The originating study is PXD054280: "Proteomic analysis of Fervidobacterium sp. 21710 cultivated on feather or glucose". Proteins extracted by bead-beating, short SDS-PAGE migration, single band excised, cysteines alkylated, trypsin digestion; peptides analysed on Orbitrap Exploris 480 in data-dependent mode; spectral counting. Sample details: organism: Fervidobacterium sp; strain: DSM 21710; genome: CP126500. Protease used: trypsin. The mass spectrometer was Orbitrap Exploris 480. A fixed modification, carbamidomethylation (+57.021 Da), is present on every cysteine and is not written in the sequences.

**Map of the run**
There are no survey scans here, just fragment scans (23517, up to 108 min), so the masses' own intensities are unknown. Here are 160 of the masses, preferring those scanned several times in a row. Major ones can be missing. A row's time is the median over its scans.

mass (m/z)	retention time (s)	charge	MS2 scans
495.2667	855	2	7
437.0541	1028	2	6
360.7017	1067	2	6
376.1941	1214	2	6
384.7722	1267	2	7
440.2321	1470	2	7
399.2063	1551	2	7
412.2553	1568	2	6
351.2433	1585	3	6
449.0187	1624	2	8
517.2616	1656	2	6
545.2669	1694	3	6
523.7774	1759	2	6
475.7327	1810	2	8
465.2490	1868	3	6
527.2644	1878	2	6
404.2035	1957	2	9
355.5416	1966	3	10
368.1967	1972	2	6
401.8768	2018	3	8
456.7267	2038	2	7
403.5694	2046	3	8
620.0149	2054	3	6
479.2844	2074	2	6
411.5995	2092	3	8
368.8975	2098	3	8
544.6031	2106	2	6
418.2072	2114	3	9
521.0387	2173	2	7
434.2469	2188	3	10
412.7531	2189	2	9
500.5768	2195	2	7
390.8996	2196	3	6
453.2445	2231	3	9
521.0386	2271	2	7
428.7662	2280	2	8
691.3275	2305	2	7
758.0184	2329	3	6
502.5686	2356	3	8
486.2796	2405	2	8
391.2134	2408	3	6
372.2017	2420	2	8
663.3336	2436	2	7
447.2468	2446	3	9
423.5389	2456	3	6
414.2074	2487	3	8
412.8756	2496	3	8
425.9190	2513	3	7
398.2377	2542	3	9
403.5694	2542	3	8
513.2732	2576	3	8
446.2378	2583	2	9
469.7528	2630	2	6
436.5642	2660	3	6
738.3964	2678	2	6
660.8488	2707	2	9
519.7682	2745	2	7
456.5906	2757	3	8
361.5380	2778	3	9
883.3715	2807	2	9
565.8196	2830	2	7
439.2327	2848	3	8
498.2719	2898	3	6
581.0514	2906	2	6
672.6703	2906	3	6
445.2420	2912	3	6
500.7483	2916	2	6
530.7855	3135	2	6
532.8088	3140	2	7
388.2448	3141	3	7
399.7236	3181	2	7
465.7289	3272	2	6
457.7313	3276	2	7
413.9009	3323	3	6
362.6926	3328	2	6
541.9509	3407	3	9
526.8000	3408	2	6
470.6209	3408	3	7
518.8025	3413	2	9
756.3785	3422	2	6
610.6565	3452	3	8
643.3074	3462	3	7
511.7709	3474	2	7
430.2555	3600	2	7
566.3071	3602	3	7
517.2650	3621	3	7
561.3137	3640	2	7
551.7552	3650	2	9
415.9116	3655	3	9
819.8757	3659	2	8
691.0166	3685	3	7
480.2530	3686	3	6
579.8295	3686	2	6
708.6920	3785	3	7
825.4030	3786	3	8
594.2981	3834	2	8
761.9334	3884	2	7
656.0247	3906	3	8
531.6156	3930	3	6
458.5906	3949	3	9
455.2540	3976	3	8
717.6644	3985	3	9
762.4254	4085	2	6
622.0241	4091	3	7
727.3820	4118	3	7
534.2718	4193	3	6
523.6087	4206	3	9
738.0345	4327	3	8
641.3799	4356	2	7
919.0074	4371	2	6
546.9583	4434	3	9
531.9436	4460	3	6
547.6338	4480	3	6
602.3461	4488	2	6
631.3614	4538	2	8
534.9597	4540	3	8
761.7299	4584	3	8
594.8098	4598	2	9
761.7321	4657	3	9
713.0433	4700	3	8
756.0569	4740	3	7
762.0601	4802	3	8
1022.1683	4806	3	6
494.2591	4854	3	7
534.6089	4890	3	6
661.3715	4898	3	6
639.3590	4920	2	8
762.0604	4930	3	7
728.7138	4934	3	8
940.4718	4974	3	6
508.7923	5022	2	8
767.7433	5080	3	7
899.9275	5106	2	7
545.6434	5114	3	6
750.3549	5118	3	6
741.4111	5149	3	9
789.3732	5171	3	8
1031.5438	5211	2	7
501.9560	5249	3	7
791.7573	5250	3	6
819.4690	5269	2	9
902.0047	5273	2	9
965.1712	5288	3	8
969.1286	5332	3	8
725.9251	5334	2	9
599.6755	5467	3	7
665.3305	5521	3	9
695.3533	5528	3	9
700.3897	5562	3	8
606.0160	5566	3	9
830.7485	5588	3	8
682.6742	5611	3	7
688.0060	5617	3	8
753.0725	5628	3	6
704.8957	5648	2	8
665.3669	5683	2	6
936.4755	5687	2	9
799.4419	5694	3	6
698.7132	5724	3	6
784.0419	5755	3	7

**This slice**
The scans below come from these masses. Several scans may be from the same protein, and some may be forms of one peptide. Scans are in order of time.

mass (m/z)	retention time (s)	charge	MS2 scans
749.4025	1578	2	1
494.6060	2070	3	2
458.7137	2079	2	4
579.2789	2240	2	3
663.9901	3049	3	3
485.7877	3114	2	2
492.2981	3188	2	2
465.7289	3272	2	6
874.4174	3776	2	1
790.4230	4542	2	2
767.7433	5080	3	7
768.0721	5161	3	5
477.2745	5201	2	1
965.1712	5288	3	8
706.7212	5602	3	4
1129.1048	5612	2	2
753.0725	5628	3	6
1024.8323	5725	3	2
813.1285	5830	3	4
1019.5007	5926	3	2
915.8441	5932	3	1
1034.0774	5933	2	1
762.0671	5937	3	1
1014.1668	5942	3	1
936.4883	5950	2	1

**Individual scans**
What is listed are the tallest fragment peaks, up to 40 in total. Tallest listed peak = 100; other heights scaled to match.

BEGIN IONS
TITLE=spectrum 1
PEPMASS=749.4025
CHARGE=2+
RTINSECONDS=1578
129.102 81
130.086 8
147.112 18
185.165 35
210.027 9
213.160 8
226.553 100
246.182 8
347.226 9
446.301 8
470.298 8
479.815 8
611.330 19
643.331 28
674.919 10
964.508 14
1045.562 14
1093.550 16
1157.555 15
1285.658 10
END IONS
Interpretation: LVKEGNM[Oxidation]YTVTVK
Confidence in the match: 0.99
Fragment assignments:
y(1): 147.112
y(2): 246.182
y(3): 347.226
y(4): 446.301
y(10): 1157.555
y(11): 1285.658
y(11)++: 643.331
b(2): 213.160
b(4): 470.298
y(1)-H2O: 129.102
y(1)-NH3: 130.086
y(9)-CH4SO: 964.508
y(10)-CH4SO: 1093.550
y(11)-CH4SO++: 611.330
a(2): 185.165

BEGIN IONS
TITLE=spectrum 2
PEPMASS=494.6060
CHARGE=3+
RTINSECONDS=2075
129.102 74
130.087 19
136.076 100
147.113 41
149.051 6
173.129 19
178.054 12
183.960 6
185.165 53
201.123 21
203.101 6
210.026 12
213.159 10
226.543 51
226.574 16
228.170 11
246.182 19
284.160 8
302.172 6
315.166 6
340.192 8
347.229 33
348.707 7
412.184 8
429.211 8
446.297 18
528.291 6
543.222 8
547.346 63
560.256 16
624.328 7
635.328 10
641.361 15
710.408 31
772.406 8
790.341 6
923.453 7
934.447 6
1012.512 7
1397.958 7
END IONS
Against scan 1, this peptide measures about 15.99 Da lighter. Recurring here: that scan's b(2), y(1), y(2), y(3) and y(4). Shifted by that mass, divided by the ion's charge: that scan's y(11)++ to 635.328.
Interpretation: LVKEGNMYTVTVK
Confidence in the match: 0.99
Fragment assignments:
y(1): 147.113
y(2): 246.182
y(3): 347.229
y(4): 446.297
y(5): 547.346
y(6): 710.408
y(9): 1012.512
y(11)++: 635.328
b(2): 213.159
b(6): 641.361
b(7): 772.406
y(1)-H2O: 129.102
y(1)-NH3: 130.087
y(2)-H2O: 228.170
b(6)-NH3: 624.328
a(2): 185.165
internal-TV-CO: 173.129
internal-TV: 201.123
internal-TVT-H2O: 284.160
internal-TVT: 302.172
internal-KEG: 315.166
internal-KEGN: 429.211
immonium Y: 136.076

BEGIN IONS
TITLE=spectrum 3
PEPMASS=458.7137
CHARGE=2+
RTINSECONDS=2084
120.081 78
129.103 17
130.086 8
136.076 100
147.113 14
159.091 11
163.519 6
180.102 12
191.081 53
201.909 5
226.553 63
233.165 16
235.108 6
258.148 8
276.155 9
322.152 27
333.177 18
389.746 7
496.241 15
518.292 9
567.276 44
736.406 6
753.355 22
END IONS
Interpretation: YWAYGEK
Confidence in the match: 0.99
Fragment assignments:
y(1): 147.113
y(2): 276.155
y(3): 333.177
y(4): 496.241
y(5): 567.276
y(6): 753.355
y(1)-H2O: 129.103
y(1)-NH3: 130.086
y(2)-H2O: 258.148
a(2): 322.152
internal-AY: 235.108
immonium Y: 136.076
immonium W: 159.091

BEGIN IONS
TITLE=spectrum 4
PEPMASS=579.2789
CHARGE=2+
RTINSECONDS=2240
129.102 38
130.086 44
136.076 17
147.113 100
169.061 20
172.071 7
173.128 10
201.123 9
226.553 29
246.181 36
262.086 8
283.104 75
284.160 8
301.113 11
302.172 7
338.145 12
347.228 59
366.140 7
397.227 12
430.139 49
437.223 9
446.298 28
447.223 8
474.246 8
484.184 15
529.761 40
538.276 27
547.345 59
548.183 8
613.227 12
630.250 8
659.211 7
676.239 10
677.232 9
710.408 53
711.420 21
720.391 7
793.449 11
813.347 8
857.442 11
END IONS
Relative to scan 1, the neutral mass is about 340.25 Da lighter. Shared peaks include that scan's y(1), y(2), y(3) and y(4).
Interpretation: EGNM[Oxidation]YTVTVK
Confidence in the match: 0.99
Fragment assignments:
y(1): 147.113
y(2): 246.181
y(3): 347.228
y(4): 446.298
y(5): 547.345
y(6): 710.408
y(7): 857.442
b(3): 301.113
y(1)-H2O: 129.102
y(1)-NH3: 130.086
y(7)-CH4SO: 793.449
b(2)-H2O: 169.061
b(3)-H2O: 283.104
b(4)-H2O: 430.139
internal-GN: 172.071
internal-TV-CO: 173.128
internal-TV: 201.123
internal-NM[Oxidation]: 262.086
internal-TVT-H2O: 284.160
internal-TVT: 302.172
immonium Y: 136.076

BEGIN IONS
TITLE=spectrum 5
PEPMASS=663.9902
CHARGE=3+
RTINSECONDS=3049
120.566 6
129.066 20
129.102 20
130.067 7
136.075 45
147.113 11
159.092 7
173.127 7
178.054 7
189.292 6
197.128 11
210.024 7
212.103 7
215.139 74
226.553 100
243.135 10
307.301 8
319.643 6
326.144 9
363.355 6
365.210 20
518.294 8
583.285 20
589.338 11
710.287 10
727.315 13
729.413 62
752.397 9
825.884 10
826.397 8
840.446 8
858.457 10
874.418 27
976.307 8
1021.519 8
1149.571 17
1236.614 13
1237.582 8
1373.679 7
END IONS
Interpretation: EIPGGNWSGAYEPEKVEK
Confidence in the match: 0.90
Fragment assignments:
y(1): 147.113
y(6): 729.413
y(6)++: 365.210
y(7): 858.457
y(8): 1021.519
y(10): 1149.571
y(11): 1236.614
y(15)++: 825.884
y(16)++: 874.418
y(16)+++: 583.285
b(2): 243.135
y(1)-H2O: 129.102
y(2)-NH3++: 130.067
y(7)-H2O: 840.446
a(2): 215.139
internal-GA: 129.066
internal-PGG: 212.103
internal-PGGN: 326.144
immonium Y: 136.075
immonium W: 159.092

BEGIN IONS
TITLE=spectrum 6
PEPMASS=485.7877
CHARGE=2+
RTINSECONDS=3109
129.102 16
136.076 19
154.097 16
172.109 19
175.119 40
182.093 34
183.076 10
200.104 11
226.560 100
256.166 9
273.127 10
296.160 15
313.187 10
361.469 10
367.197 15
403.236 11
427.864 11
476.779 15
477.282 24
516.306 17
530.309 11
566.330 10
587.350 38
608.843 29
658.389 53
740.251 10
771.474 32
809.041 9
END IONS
Interpretation: QALAALIDR
Confidence in the match: 0.50
Lower-ranked matches: QAIAALIDR - 0.50
Fragment assignments for the first candidate:
y(1): 175.119
y(3): 403.236
y(5): 587.350
y(6): 658.389
y(7): 771.474
b(2): 200.104
b(3): 313.187
b(2)-H2O: 182.093
b(2)-NH3: 183.076
b(3)-NH3: 296.160
b(4)-NH3: 367.197
a(2): 172.109
precursor-H2O++: 476.779
precursor-NH3++: 477.282
internal-ALA: 256.166

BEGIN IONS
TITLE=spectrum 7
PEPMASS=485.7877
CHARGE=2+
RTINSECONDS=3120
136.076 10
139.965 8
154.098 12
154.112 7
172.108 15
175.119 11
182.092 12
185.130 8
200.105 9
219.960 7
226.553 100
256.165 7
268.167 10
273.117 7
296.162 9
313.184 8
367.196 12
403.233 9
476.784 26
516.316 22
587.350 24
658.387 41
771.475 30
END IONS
Interpretation: QALAALIDR
Confidence in the match: 0.50
Lower-ranked matches: QAIAALIDR - 0.50
Fragment assignments for the first candidate:
y(1): 175.119
y(3): 403.233
y(4): 516.316
y(5): 587.350
y(6): 658.387
y(7): 771.475
b(2): 200.105
b(3): 313.184
y(2)-NH3: 273.117
b(2)-H2O: 182.092
b(3)-NH3: 296.162
b(4)-NH3: 367.196
a(2): 172.108
precursor-H2O++: 476.784
internal-AL: 185.130
internal-ALA: 256.165

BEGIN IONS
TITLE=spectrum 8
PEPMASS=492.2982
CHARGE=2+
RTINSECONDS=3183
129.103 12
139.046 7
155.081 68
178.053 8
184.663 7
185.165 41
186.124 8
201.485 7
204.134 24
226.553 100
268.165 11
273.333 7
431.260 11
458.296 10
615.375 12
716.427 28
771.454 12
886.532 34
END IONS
Interpretation: PGITALNLGK
Confidence in the match: 0.99
Fragment assignments:
y(2): 204.134
y(4): 431.260
y(6): 615.375
y(7): 716.427
y(9): 886.532
b(2): 155.081
b(3): 268.165
y(1)-H2O: 129.103
y(2)-H2O: 186.124

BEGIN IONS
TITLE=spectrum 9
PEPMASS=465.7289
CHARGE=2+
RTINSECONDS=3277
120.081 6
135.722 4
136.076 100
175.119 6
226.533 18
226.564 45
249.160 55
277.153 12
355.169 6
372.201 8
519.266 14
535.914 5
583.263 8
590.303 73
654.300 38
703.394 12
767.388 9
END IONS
Interpretation: YLAFNM[Oxidation]R
Confidence in the match: 0.85
Lower-ranked matches: YIAFNM[Oxidation]R - 0.10
Fragment assignments for the first candidate:
y(1): 175.119
y(4): 583.263
y(5): 654.300
y(6): 767.388
b(2): 277.153
y(4)-CH4SO: 519.266
y(5)-CH4SO: 590.303
a(2): 249.160
immonium F: 120.081
immonium Y: 136.076

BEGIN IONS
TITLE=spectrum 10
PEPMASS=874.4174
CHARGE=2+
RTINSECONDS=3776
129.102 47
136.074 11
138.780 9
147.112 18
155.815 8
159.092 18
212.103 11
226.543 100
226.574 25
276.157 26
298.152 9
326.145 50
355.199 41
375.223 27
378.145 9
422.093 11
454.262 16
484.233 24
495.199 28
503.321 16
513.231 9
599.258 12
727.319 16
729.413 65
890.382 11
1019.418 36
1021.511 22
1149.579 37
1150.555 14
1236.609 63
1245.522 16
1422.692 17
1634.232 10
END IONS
Compared with scan 5, this peptide measures about 242.13 Da lighter. The peaks in common include that scan's y(1), y(6), y(8), y(10) and y(11).
Interpretation: PGGNWSGAYEPEKVEK
Confidence in the match: 0.99
Fragment assignments:
y(1): 147.112
y(2): 276.157
y(3): 375.223
y(4): 503.321
y(6): 729.413
y(8): 1021.511
y(10): 1149.579
y(11): 1236.609
y(12): 1422.692
b(3): 212.103
b(4): 326.145
b(6): 599.258
b(8): 727.319
b(9): 890.382
b(10): 1019.418
b(12): 1245.522
y(1)-H2O: 129.102
b(5)-NH3: 495.199
a(4): 298.152
internal-PEK: 355.199
immonium Y: 136.074
immonium W: 159.092

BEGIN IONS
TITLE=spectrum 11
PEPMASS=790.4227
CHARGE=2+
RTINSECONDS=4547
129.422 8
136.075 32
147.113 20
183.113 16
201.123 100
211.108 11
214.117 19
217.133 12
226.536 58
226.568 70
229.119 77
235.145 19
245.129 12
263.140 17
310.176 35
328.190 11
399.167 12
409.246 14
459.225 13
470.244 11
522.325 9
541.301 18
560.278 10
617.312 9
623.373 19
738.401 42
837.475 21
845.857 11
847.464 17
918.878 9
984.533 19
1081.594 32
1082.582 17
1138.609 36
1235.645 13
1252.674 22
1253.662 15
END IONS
Interpretation: EVVNGPFVDTIVYK
Confidence in the match: 0.99
Fragment assignments:
y(1): 147.113
y(2): 310.176
y(3): 409.246
y(4): 522.325
y(5): 623.373
y(6): 738.401
y(7): 837.475
y(8): 984.533
y(9): 1081.594
y(9)++: 541.301
y(10): 1138.609
y(11): 1252.674
b(2): 229.119
b(3): 328.190
y(11)-NH3: 1235.645
b(2)-H2O: 211.108
b(12)-NH3: 1253.662
a(2): 201.123
internal-VN: 214.117
internal-PF-CO: 217.133
internal-VY-CO: 235.145
internal-PF: 245.129
internal-VY: 263.140
internal-PFVD: 459.225
immonium Y: 136.075

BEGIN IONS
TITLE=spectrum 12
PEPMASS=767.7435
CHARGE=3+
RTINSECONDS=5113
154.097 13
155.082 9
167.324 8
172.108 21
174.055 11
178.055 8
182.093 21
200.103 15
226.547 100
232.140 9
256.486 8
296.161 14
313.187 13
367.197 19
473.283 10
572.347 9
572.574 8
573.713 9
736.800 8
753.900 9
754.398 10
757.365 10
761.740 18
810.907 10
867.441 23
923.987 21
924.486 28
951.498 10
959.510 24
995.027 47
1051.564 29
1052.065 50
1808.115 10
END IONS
Interpretation: QALAALIDRDFICNQVLQGR
Confidence in the match: 0.45
Lower-ranked matches: QAIAALIDRDFICNQVLQGR - 0.45
Fragment assignments for the first candidate:
y(2): 232.140
y(4): 473.283
y(5): 572.347
y(13)++: 810.907
y(14)++: 867.441
y(15)++: 923.987
y(16)++: 959.510
y(17)++: 995.027
y(18)++: 1051.564
b(2): 200.103
b(3): 313.187
b(2)-H2O: 182.093
b(3)-NH3: 296.161
b(4)-NH3: 367.197
a(2): 172.108
precursor-H2O+++: 761.740
y(15)++ isotope: 924.486
y(18)++ isotope: 1052.065

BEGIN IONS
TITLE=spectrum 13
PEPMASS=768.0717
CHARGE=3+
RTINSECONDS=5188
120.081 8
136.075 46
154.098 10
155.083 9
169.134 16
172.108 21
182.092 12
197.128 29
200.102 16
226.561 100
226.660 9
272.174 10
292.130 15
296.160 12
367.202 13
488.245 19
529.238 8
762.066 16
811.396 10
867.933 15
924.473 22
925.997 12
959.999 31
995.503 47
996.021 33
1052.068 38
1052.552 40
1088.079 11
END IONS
Interpretation: QALAALIDRDFICNQ[Deamidated]VLQGR
Confidence in the match: 0.20
Lower-ranked matches: QALAALIDRDFICNQVLQ[Deamidated]GR - 0.20; QALAALIDRDFICN[Deamidated]QVLQGR - 0.20; QAIAALIDRDFICN[Deamidated]QVLQGR - 0.20; other - 0.20
Fragment assignments for the first candidate:
y(8)++: 488.245
y(13)++: 811.396
y(14)++: 867.933
y(15)++: 924.473
y(16)++: 959.999
y(17)++: 995.503
y(18)++: 1052.068
b(2): 200.102
b(2)-H2O: 182.092
b(3)-NH3: 296.160
b(4)-NH3: 367.202
a(2): 172.108
precursor-H2O+++: 762.066
immonium F: 120.081

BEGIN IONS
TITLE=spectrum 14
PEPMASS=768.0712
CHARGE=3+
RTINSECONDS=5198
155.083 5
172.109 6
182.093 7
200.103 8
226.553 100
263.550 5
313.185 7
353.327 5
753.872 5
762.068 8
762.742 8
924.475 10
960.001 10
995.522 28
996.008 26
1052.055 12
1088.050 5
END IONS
Interpretation: QALAALIDRDFICNQ[Deamidated]VLQGR
Confidence in the match: 0.20
Lower-ranked matches: QALAALIDRDFICN[Deamidated]QVLQGR - 0.20; QAIAALIDRDFICN[Deamidated]QVLQGR - 0.20; QALAALIDRDFICNQVLQ[Deamidated]GR - 0.20; other - 0.20
Fragment assignments for the first candidate:
y(12)++: 753.872
y(15)++: 924.475
y(16)++: 960.001
y(17)++: 995.522
y(18)++: 1052.055
b(2): 200.103
b(3): 313.185
b(2)-H2O: 182.093
a(2): 172.109
precursor-H2O+++: 762.068

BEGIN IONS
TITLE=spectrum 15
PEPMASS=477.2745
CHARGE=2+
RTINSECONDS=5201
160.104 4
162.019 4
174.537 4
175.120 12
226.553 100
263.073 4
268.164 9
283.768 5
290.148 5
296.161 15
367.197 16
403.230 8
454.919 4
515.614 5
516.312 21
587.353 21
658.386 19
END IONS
Interpretation: [Gln->pyro-Glu]-QALAALIDR
Confidence in the match: 0.50
Lower-ranked matches: [Gln->pyro-Glu]-QAIAALIDR - 0.50
Fragment assignments for the first candidate:
y(1): 175.120
y(2): 290.148
y(3): 403.230
y(4): 516.312
y(5): 587.353
y(6): 658.386
b(3): 296.161
b(4): 367.197
a(3): 268.164

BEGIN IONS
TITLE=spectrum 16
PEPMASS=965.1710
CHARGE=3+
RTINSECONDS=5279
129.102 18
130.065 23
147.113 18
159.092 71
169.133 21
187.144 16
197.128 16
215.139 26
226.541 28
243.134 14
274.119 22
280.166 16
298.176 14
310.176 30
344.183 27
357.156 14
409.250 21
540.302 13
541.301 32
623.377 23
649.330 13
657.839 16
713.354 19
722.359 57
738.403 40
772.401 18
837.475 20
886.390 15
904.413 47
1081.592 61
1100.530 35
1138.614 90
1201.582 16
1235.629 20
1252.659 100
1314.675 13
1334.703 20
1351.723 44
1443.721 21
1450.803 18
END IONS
Compared with scan 11, this peptide measures about 1313.66 Da heavier. Recurring here: scan 11's y(3), y(5), y(6), y(7), y(9), y(9)++, y(10) and y(11).
Interpretation: WSTGDTKQPVTLEVVNGPFVDTIVYK
Confidence in the match: 0.99
Fragment assignments:
y(1): 147.113
y(2): 310.176
y(3): 409.250
y(5): 623.377
y(6): 738.403
y(7): 837.475
y(9): 1081.592
y(9)++: 541.301
y(10): 1138.614
y(11): 1252.659
y(12): 1351.723
y(13): 1450.803
b(2): 274.119
b(8): 904.413
b(10): 1100.530
b(11): 1201.582
b(12): 1314.675
b(12)++: 657.839
b(13): 1443.721
b(13)++: 722.359
y(1)-H2O: 129.102
y(11)-NH3: 1235.629
y(12)-NH3: 1334.703
b(3)-H2O: 357.156
b(12)-NH3++: 649.330
b(13)-H2O++: 713.354
internal-PV-CO: 169.133
internal-TL-CO: 187.144
internal-PV: 197.128
internal-TL: 215.139
internal-LE: 243.134
internal-PVT-H2O: 280.166
internal-PVT: 298.176
internal-TLE: 344.183
internal-PVTLE: 540.302
immonium W: 159.092

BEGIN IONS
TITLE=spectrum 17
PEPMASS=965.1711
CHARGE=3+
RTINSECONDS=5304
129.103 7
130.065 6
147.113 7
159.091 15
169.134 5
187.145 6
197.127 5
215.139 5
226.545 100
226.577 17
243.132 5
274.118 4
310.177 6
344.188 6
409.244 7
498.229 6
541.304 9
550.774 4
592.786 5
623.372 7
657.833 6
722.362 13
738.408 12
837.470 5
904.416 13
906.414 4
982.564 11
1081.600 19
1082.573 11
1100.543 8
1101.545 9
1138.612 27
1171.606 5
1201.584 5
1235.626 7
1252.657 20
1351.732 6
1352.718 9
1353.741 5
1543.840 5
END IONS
Same precursor as scan 16 and at about the same time. The peaks in common include scan 16's y(5), y(6), y(7), y(9), y(9)++, y(10), y(11) and y(12).
Interpretation: WSTGDTKQPVTLEVVNGPFVDTIVYK
Confidence in the match: 0.99
Fragment assignments:
y(1): 147.113
y(2): 310.177
y(3): 409.244
y(5): 623.372
y(6): 738.408
y(7): 837.470
y(9): 1081.600
y(9)++: 541.304
y(10): 1138.612
y(11): 1252.657
y(12): 1351.732
b(2): 274.118
b(8): 904.416
b(10): 1100.543
b(10)++: 550.774
b(11): 1201.584
b(12)++: 657.833
b(13)++: 722.362
y(1)-H2O: 129.103
y(11)-NH3: 1235.626
b(11)-NH3++: 592.786
internal-PV-CO: 169.134
internal-TL-CO: 187.145
internal-PV: 197.127
internal-TL: 215.139
internal-LE: 243.132
immonium W: 159.091
b(10) isotope: 1101.545

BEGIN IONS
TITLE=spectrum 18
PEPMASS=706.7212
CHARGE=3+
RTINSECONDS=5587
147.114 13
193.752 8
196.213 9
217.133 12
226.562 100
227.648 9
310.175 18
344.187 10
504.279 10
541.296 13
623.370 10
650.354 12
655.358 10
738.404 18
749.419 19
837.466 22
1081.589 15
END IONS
Against scan 11, this peptide measures about 538.31 Da heavier. The peaks in common include that scan's y(1), y(2), y(5), y(6), y(7), y(9) and y(9)++.
Interpretation: QPVTLEVVNGPFVDTIVYK
Confidence in the match: 0.90
Fragment assignments:
y(1): 147.114
y(2): 310.175
y(5): 623.370
y(6): 738.404
y(7): 837.466
y(9): 1081.589
y(9)++: 541.296
b(6)-H2O: 650.354
b(7)-H2O: 749.419

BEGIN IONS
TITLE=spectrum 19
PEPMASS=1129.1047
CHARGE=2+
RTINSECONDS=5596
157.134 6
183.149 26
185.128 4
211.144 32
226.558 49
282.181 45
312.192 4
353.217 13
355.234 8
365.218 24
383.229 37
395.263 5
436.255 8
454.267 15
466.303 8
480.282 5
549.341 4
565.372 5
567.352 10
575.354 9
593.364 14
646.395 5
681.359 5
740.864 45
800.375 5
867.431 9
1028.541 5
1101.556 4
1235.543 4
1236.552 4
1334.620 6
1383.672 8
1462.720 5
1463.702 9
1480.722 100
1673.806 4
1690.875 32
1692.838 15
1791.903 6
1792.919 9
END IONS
Interpretation: AIPLATPVPPANTFWYNSAVK
Confidence in the match: 0.90
Fragment assignments:
y(6): 681.359
y(7): 867.431
y(15): 1690.875
y(16): 1791.903
b(2): 185.128
b(3): 282.181
b(4): 395.263
b(5): 466.303
b(6): 567.352
y(15)-NH3: 1673.806
y(19)-NH3++: 1028.541
b(6)-H2O: 549.341
b(7)-H2O: 646.395
a(2): 157.134
internal-VPPA: 365.218
internal-PLAT: 383.229
internal-PLATP: 480.282
y(16) isotope: 1792.919

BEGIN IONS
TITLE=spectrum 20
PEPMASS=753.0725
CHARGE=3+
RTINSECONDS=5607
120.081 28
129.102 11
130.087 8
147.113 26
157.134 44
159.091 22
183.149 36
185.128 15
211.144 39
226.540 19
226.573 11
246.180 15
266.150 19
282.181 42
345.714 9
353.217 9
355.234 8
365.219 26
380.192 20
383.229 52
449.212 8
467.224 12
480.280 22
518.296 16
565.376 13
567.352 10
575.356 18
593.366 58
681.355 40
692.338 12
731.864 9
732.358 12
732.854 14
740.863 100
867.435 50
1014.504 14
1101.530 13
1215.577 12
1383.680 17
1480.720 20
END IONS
Same neutral mass as scan 19, in a different charge state and at about the same time. The peaks in common include that scan's b(2), b(3), b(6), y(6) and y(7).
Interpretation: AIPLATPVPPANTFWYNSAVK
Confidence in the match: 0.90
Fragment assignments:
y(1): 147.113
y(2): 246.180
y(5): 518.296
y(6): 681.355
y(7): 867.435
y(8): 1014.504
b(2): 185.128
b(3): 282.181
b(6): 567.352
y(1)-H2O: 129.102
y(1)-NH3: 130.087
a(2): 157.134
internal-PPA: 266.150
internal-VPPA: 365.219
internal-PPAN: 380.192
internal-PLAT: 383.229
internal-PLATP: 480.280
immonium F: 120.081
immonium W: 159.091

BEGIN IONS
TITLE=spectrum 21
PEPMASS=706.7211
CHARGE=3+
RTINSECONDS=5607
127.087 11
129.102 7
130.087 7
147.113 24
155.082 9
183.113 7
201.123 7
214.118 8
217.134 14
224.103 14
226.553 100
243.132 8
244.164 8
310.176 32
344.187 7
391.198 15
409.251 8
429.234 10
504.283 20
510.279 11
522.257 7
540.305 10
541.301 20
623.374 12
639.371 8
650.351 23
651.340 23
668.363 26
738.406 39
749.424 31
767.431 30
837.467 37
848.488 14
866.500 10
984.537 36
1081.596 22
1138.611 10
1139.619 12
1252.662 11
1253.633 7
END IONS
The same precursor as scan 18 and at about the same time. Recurring here: scan 18's y(1), y(2), y(5), y(6), y(7), y(9) and y(9)++.
Interpretation: QPVTLEVVNGPFVDTIVYK
Confidence in the match: 0.99
Fragment assignments:
y(1): 147.113
y(2): 310.176
y(3): 409.251
y(5): 623.374
y(6): 738.406
y(7): 837.467
y(8): 984.537
y(9): 1081.596
y(9)++: 541.301
y(10): 1138.611
y(11): 1252.662
b(6): 668.363
b(7): 767.431
b(8): 866.500
y(1)-H2O: 129.102
y(1)-NH3: 130.087
b(6)-H2O: 650.351
b(6)-NH3: 651.340
b(7)-H2O: 749.424
b(8)-H2O: 848.488
internal-GP-CO: 127.087
internal-GP: 155.082
internal-VT-H2O: 183.113
internal-VT: 201.123
internal-VN: 214.118
internal-VDTI: 429.234
internal-PVTLE: 540.305
internal-PVTLEV: 639.371
y(10) isotope: 1139.619

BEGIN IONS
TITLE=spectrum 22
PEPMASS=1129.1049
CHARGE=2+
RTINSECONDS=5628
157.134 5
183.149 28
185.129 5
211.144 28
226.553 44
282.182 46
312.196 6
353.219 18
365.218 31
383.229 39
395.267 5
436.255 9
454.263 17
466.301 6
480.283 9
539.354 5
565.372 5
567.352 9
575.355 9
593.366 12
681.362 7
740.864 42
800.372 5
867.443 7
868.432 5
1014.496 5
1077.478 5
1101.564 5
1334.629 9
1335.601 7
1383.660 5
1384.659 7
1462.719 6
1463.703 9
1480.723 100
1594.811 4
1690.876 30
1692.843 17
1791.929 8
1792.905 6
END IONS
Same precursor as scan 19. Shared peaks include scan 19's b(3), b(4), b(5), b(6), y(6), y(7), y(15) and y(16).
Interpretation: AIPLATPVPPANTFWYNSAVK
Confidence in the match: 0.90
Fragment assignments:
y(6): 681.362
y(7): 867.443
y(8): 1014.496
y(15): 1690.876
y(16): 1791.929
b(2): 185.129
b(3): 282.182
b(4): 395.267
b(5): 466.301
b(6): 567.352
a(2): 157.134
a(6): 539.354
internal-VPPA: 365.218
internal-PLAT: 383.229
internal-PLATP: 480.283

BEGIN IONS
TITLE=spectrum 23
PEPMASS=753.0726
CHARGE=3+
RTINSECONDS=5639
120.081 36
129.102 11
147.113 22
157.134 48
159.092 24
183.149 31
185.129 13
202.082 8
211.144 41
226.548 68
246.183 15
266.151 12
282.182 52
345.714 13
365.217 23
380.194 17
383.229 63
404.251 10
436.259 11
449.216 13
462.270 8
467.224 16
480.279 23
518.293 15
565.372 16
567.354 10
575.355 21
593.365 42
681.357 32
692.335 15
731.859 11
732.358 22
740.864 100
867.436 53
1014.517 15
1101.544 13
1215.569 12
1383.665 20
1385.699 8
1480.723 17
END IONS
Same precursor as scan 20. The peaks in common include that scan's b(2), b(3), b(6), y(1), y(2), y(5), y(6) and y(7).
Interpretation: AIPLATPVPPANTFWYNSAVK
Confidence in the match: 0.99
Fragment assignments:
y(1): 147.113
y(2): 246.183
y(4): 404.251
y(5): 518.293
y(6): 681.357
y(7): 867.436
b(2): 185.129
b(3): 282.182
b(6): 567.354
y(1)-H2O: 129.102
a(2): 157.134
internal-PPA: 266.151
internal-VPPA: 365.217
internal-PPAN: 380.194
internal-PLAT: 383.229
internal-PVPPA: 462.270
internal-PLATP: 480.279
immonium F: 120.081
immonium W: 159.092

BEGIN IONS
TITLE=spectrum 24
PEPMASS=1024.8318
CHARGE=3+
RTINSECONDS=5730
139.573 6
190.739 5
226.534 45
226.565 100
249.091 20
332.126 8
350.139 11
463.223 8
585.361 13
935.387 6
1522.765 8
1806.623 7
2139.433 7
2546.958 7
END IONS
Interpretation: TM[Oxidation]TIYYDTLM[Oxidation]TAIVCSNYWKPIVEK
Confidence in the match: 0.60
Lower-ranked matches: other - 0.40
Fragment assignments:
y(5): 585.361
y(12): 1522.765
b(2): 249.091
b(3): 350.139
b(4): 463.223
b(3)-H2O: 332.126

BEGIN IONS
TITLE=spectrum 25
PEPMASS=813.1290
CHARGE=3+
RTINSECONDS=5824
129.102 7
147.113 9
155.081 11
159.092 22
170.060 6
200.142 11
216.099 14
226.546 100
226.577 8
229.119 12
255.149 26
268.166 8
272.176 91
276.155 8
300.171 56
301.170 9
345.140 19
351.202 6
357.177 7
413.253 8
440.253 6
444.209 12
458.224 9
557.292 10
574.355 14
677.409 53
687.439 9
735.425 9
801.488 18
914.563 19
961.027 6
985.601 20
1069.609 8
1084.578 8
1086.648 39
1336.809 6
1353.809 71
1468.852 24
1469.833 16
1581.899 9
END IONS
Interpretation: WLLSQEVIDPGITALNLGKIEK
Confidence in the match: 0.99
Fragment assignments:
y(1): 147.113
y(2): 276.155
y(5): 574.355
y(6): 687.439
y(7): 801.488
y(8): 914.563
y(9): 985.601
y(10): 1086.648
y(13): 1353.809
y(13)++: 677.409
y(14): 1468.852
y(15): 1581.899
y(20)++: 1069.609
b(2): 300.171
b(3): 413.253
b(9): 1084.578
y(1)-H2O: 129.102
y(18)-NH3++: 961.027
a(2): 272.176
internal-PG: 155.081
internal-SQ: 216.099
internal-EV: 229.119
internal-PGI: 268.166
internal-SQE: 345.140
internal-QEV: 357.177
internal-PGITA: 440.253
internal-SQEV: 444.209
internal-LSQE: 458.224
immonium W: 159.092

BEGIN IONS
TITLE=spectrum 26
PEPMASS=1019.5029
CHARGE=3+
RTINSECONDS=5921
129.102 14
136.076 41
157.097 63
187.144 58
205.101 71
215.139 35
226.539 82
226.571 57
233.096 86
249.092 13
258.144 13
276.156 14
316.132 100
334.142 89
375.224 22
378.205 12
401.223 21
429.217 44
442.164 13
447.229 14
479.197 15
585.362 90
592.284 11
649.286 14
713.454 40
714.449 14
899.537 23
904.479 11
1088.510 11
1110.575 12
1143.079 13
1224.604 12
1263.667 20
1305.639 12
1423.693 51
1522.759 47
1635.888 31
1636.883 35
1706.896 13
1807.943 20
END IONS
Interpretation: TMTIYYDTLM[Oxidation]TAIVCSNYWKPIVEK
Confidence in the match: 0.99
Fragment assignments:
y(2): 276.156
y(3): 375.224
y(5): 585.362
y(6): 713.454
y(7): 899.537
y(10): 1263.667
y(11): 1423.693
y(12): 1522.759
y(14): 1706.896
y(15): 1807.943
y(15)++: 904.479
y(21)++: 1305.639
b(2): 233.096
b(3): 334.142
b(4): 447.229
y(1)-H2O: 129.102
y(2)-H2O: 258.144
b(3)-H2O: 316.132
b(4)-H2O: 429.217
b(5)-H2O: 592.284
a(2): 205.101
internal-TI-CO: 187.144
internal-TI: 215.139
internal-M[Oxidation]T: 249.092
internal-TIY: 378.205
internal-YYD: 442.164
immonium Y: 136.076

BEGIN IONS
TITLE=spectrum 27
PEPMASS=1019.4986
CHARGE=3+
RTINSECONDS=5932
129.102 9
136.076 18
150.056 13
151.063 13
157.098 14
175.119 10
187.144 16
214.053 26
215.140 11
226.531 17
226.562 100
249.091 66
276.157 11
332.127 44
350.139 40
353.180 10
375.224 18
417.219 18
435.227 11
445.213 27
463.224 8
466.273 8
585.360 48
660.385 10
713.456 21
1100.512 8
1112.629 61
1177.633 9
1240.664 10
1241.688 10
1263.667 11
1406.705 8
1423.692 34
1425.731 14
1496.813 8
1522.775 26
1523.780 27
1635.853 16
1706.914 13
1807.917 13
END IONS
Same precursor as scan 26 and at about the same time. A modification may sit on another residue here, which would move the fragments between the two sites. The peaks in common include that scan's y(3), y(5), y(6), y(10), y(11), y(12), y(14) and y(15).
Interpretation: TM[Oxidation]TIYYDTLMTAIVCSNYWKPIVEK
Confidence in the match: 0.99
Fragment assignments:
y(2): 276.157
y(3): 375.224
y(5): 585.360
y(6): 713.456
y(10): 1263.667
y(11): 1423.692
y(12): 1522.775
y(13): 1635.853
y(14): 1706.914
y(15): 1807.917
b(2): 249.091
b(3): 350.139
b(4): 463.224
y(1)-H2O: 129.102
b(3)-H2O: 332.127
b(4)-H2O: 445.213
b(9)-H2O: 1100.512
a(4): 435.227
internal-TI-CO: 187.144
internal-TI: 215.140
internal-LMTA: 417.219
immonium Y: 136.076
y(12) isotope: 1523.780

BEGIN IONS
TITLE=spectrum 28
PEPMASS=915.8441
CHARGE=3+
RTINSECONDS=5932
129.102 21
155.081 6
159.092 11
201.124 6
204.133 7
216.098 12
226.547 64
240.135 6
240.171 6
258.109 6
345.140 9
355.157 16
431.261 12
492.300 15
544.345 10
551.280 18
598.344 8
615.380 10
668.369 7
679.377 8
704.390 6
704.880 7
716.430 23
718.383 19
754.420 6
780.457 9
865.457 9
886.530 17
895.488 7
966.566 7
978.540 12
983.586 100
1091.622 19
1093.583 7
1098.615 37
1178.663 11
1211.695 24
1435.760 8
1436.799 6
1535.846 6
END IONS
Compared with scan 8, the neutral mass is about 1761.93 Da heavier. Recurring here: that scan's y(2), y(4), y(6), y(7) and y(9).
Interpretation: [Gln->pyro-Glu]-QKDPVKWLLSQEVIDPGITALNLGK
Confidence in the match: 0.99
Fragment assignments:
y(2): 204.133
y(4): 431.261
y(5): 544.345
y(6): 615.380
y(7): 716.430
y(9): 886.530
y(10): 983.586
y(10)++: 492.300
y(11): 1098.615
y(12): 1211.695
b(2): 240.135
b(3): 355.157
b(5): 551.280
b(6): 679.377
b(7): 865.457
b(8): 978.540
b(9): 1091.622
b(10): 1178.663
b(12): 1435.760
b(12)++: 718.383
y(1)-H2O: 129.102
y(10)-NH3: 966.566
internal-PG: 155.081
internal-LS: 201.124
internal-SQ: 216.098
internal-QE: 258.109
internal-SQE: 345.140
immonium W: 159.092

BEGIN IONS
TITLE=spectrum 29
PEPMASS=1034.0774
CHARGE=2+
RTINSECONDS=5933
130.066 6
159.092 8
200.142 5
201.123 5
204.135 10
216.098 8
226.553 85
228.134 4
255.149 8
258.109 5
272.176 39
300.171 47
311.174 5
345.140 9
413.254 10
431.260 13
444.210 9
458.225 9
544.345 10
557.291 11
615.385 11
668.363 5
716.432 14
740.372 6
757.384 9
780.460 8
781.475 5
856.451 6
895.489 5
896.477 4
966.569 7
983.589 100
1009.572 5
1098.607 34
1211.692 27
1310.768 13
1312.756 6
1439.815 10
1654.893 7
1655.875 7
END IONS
Against scan 25, this peptide measures about 370.22 Da lighter. The peaks in common include that scan's b(2) and b(3). Shifted by that mass: scan 25's y(5) to 204.135 (y(2) here), y(7) to 431.260 (y(4) here), y(8) to 544.345 (y(5) here), y(9) to 615.385 (y(6) here), y(10) to 716.432 (y(7) here).
Interpretation: WLLSQEVIDPGITALNLGK
Confidence in the match: 0.99
Fragment assignments:
y(2): 204.135
y(4): 431.260
y(5): 544.345
y(6): 615.385
y(7): 716.432
y(10): 983.589
y(11): 1098.607
y(12): 1211.692
y(13): 1310.768
y(14): 1439.815
y(16): 1654.893
b(2): 300.171
b(3): 413.254
b(6): 757.384
b(7): 856.451
y(10)-NH3: 966.569
b(6)-NH3: 740.372
a(2): 272.176
internal-LS: 201.123
internal-SQ: 216.098
internal-LN: 228.134
internal-QE: 258.109
internal-SQE: 345.140
internal-SQEV: 444.210
internal-LSQE: 458.225
immonium W: 159.092

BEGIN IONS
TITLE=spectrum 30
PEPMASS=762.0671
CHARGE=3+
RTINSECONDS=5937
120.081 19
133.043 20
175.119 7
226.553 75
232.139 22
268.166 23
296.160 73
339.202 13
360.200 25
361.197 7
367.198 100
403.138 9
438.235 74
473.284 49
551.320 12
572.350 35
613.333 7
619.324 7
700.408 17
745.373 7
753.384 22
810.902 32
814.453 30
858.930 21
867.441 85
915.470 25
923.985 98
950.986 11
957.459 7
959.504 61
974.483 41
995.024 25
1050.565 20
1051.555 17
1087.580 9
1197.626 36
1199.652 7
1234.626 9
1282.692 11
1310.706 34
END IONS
Interpretation: [Gln->pyro-Glu]-QALAALIDRDFICNQVLQGR
Confidence in the match: 0.50
Lower-ranked matches: [Gln->pyro-Glu]-QAIAALIDRDFICNQVLQGR - 0.50
Fragment assignments for the first candidate:
y(1): 175.119
y(2): 232.139
y(3): 360.200
y(4): 473.284
y(5): 572.350
y(6): 700.408
y(7): 814.453
y(8): 974.483
y(9): 1087.580
y(10): 1234.626
y(12)++: 753.384
y(13)++: 810.902
y(14)++: 867.441
y(15)++: 923.985
y(16)++: 959.504
y(17)++: 995.024
y(18)++: 1051.555
b(3): 296.160
b(4): 367.198
b(5): 438.235
b(6): 551.320
b(10): 1050.565
b(11): 1197.626
b(12): 1310.706
y(8)-NH3: 957.459
y(14)-NH3++: 858.930
y(15)-NH3++: 915.470
y(16)-NH3++: 950.986
a(3): 268.166
a(4): 339.202
internal-CNQ: 403.138
immonium F: 120.081
immonium C(cam): 133.043

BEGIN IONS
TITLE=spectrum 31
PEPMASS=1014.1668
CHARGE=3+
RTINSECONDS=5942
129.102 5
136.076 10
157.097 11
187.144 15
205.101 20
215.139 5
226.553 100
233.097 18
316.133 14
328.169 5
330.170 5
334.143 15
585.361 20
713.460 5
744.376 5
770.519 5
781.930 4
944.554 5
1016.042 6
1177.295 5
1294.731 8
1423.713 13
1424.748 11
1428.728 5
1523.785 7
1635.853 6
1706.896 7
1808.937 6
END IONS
Relative to scan 27, this peptide measures about 16.00 Da lighter. Shared peaks include scan 27's y(5), y(6), y(11), y(13) and y(14). Moved by the same mass: scan 27's b(2) to 233.097, b(3) to 334.143.
Interpretation: TMTIYYDTLMTAIVCSNYWKPIVEK
Confidence in the match: 0.90
Fragment assignments:
y(5): 585.361
y(6): 713.460
y(11): 1423.713
y(13): 1635.853
y(14): 1706.896
b(2): 233.097
b(3): 334.143
y(1)-H2O: 129.102
b(3)-H2O: 316.133
a(2): 205.101
immonium Y: 136.076

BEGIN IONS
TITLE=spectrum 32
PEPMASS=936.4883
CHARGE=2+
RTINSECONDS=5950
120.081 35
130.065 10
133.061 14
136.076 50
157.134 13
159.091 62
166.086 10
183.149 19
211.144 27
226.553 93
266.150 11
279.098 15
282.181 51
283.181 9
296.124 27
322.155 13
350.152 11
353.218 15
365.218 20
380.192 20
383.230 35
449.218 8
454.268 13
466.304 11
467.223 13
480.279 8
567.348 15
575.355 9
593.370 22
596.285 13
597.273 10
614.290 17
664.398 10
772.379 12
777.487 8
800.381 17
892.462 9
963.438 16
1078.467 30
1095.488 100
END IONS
Compared with scan 19, this peptide measures about 385.23 Da lighter. Shared peaks include scan 19's b(3), b(5) and b(6). Moved by the same mass: scan 19's y(6) to 296.124 (y(2) here).
Interpretation: AIPLATPVPPANTFWYN
Confidence in the match: 0.80
Lower-ranked matches: other - 0.20
Fragment assignments:
y(1): 133.061
y(2): 296.124
b(3): 282.181
b(5): 466.304
b(6): 567.348
b(7): 664.398
y(2)-NH3: 279.098
a(2): 157.134
internal-PPA: 266.150
internal-VPPA: 365.218
internal-PPAN: 380.192
internal-PLAT: 383.230
internal-PLATP: 480.279
immonium F: 120.081
immonium Y: 136.076
immonium W: 159.091

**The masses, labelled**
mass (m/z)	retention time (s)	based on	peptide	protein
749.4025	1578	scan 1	LVKEGNM[Oxidation]YTVTVK	ABC transporter substrate-binding protein (A0A7V4KBD4)
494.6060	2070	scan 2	LVKEGNMYTVTVK	ABC transporter substrate-binding protein (A0A7V4KBD4)
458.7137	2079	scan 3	YWAYGEK	ABC transporter substrate-binding protein (A0A7V4KBD4)
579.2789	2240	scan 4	EGNM[Oxidation]YTVTVK	ABC transporter substrate-binding protein (A0A7V4KBD4)
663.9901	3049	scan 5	EIPGGNWSGAYEPEKVEK	a variant or close relative of ABC transporter substrate-binding protein (A0A7V4KBD4)
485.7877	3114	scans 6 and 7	QALAALIDR (I or L uncertain)	ABC transporter substrate-binding protein (A0A7V4KBD4)
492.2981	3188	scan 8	PGITALNLGK	ABC transporter substrate-binding protein (A0A7V4KBD4)
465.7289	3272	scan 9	YLAFNM[Oxidation]R	ABC transporter substrate-binding protein (A0A7V4KBD4)
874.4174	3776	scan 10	PGGNWSGAYEPEKVEK	a variant or close relative of ABC transporter substrate-binding protein (A0A7V4KBD4)
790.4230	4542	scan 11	EVVNGPFVDTIVYK	ABC transporter substrate-binding protein (A0A7V4KBD4)
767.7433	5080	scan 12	QALAALIDRDFICNQVLQGR (I or L uncertain)	ABC transporter substrate-binding protein (A0A7V4KBD4)
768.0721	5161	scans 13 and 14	QALAALIDRDFICNQ[Deamidated]VLQGR (site uncertain)	ABC transporter substrate-binding protein (A0A7V4KBD4)
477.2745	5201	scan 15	[Gln->pyro-Glu]-QALAALIDR (I or L uncertain)	ABC transporter substrate-binding protein (A0A7V4KBD4)
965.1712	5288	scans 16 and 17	WSTGDTKQPVTLEVVNGPFVDTIVYK	ABC transporter substrate-binding protein (A0A7V4KBD4)
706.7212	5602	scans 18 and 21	QPVTLEVVNGPFVDTIVYK	ABC transporter substrate-binding protein (A0A7V4KBD4)
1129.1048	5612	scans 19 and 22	AIPLATPVPPANTFWYNSAVK	a variant or close relative of ABC transporter substrate-binding protein (A0A7V4KBD4)
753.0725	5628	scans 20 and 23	AIPLATPVPPANTFWYNSAVK	a variant or close relative of ABC transporter substrate-binding protein (A0A7V4KBD4)
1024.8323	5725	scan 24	TM[Oxidation]TIYYDTLM[Oxidation]TAIVCSNYWKPIVEK (uncertain)	ABC transporter substrate-binding protein (A0A7V4KBD4), if the peptide is right
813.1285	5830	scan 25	WLLSQEVIDPGITALNLGKIEK	ABC transporter substrate-binding protein (A0A7V4KBD4)
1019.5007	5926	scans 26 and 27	TMTIYYDTLM[Oxidation]TAIVCSNYWKPIVEK	ABC transporter substrate-binding protein (A0A7V4KBD4)
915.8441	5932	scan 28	[Gln->pyro-Glu]-QKDPVKWLLSQEVIDPGITALNLGK	ABC transporter substrate-binding protein (A0A7V4KBD4)
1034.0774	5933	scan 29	WLLSQEVIDPGITALNLGK	ABC transporter substrate-binding protein (A0A7V4KBD4)
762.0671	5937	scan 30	[Gln->pyro-Glu]-QALAALIDRDFICNQVLQGR (I or L uncertain)	ABC transporter substrate-binding protein (A0A7V4KBD4)
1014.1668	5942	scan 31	TMTIYYDTLMTAIVCSNYWKPIVEK	ABC transporter substrate-binding protein (A0A7V4KBD4)
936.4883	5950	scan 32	AIPLATPVPPANTFWYN (uncertain)	a variant or close relative of ABC transporter substrate-binding protein (A0A7V4KBD4), if the peptide is right

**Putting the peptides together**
- Scans 1, 2, 3, 4, 5, 6, 7, 8, 9, 10, 11, 12, 13, 14, 15, 16, 17, 18, 19, 20, 21, 22, 23, 25, 26, 27, 28, 29, 30 and 31: 17 peptides of ABC transporter substrate-binding protein (ENT78_00835, A0A7V4KBD4, Fervidobacterium pennivorans) or of its close relatives. Scans 24 and 32 may belong here too.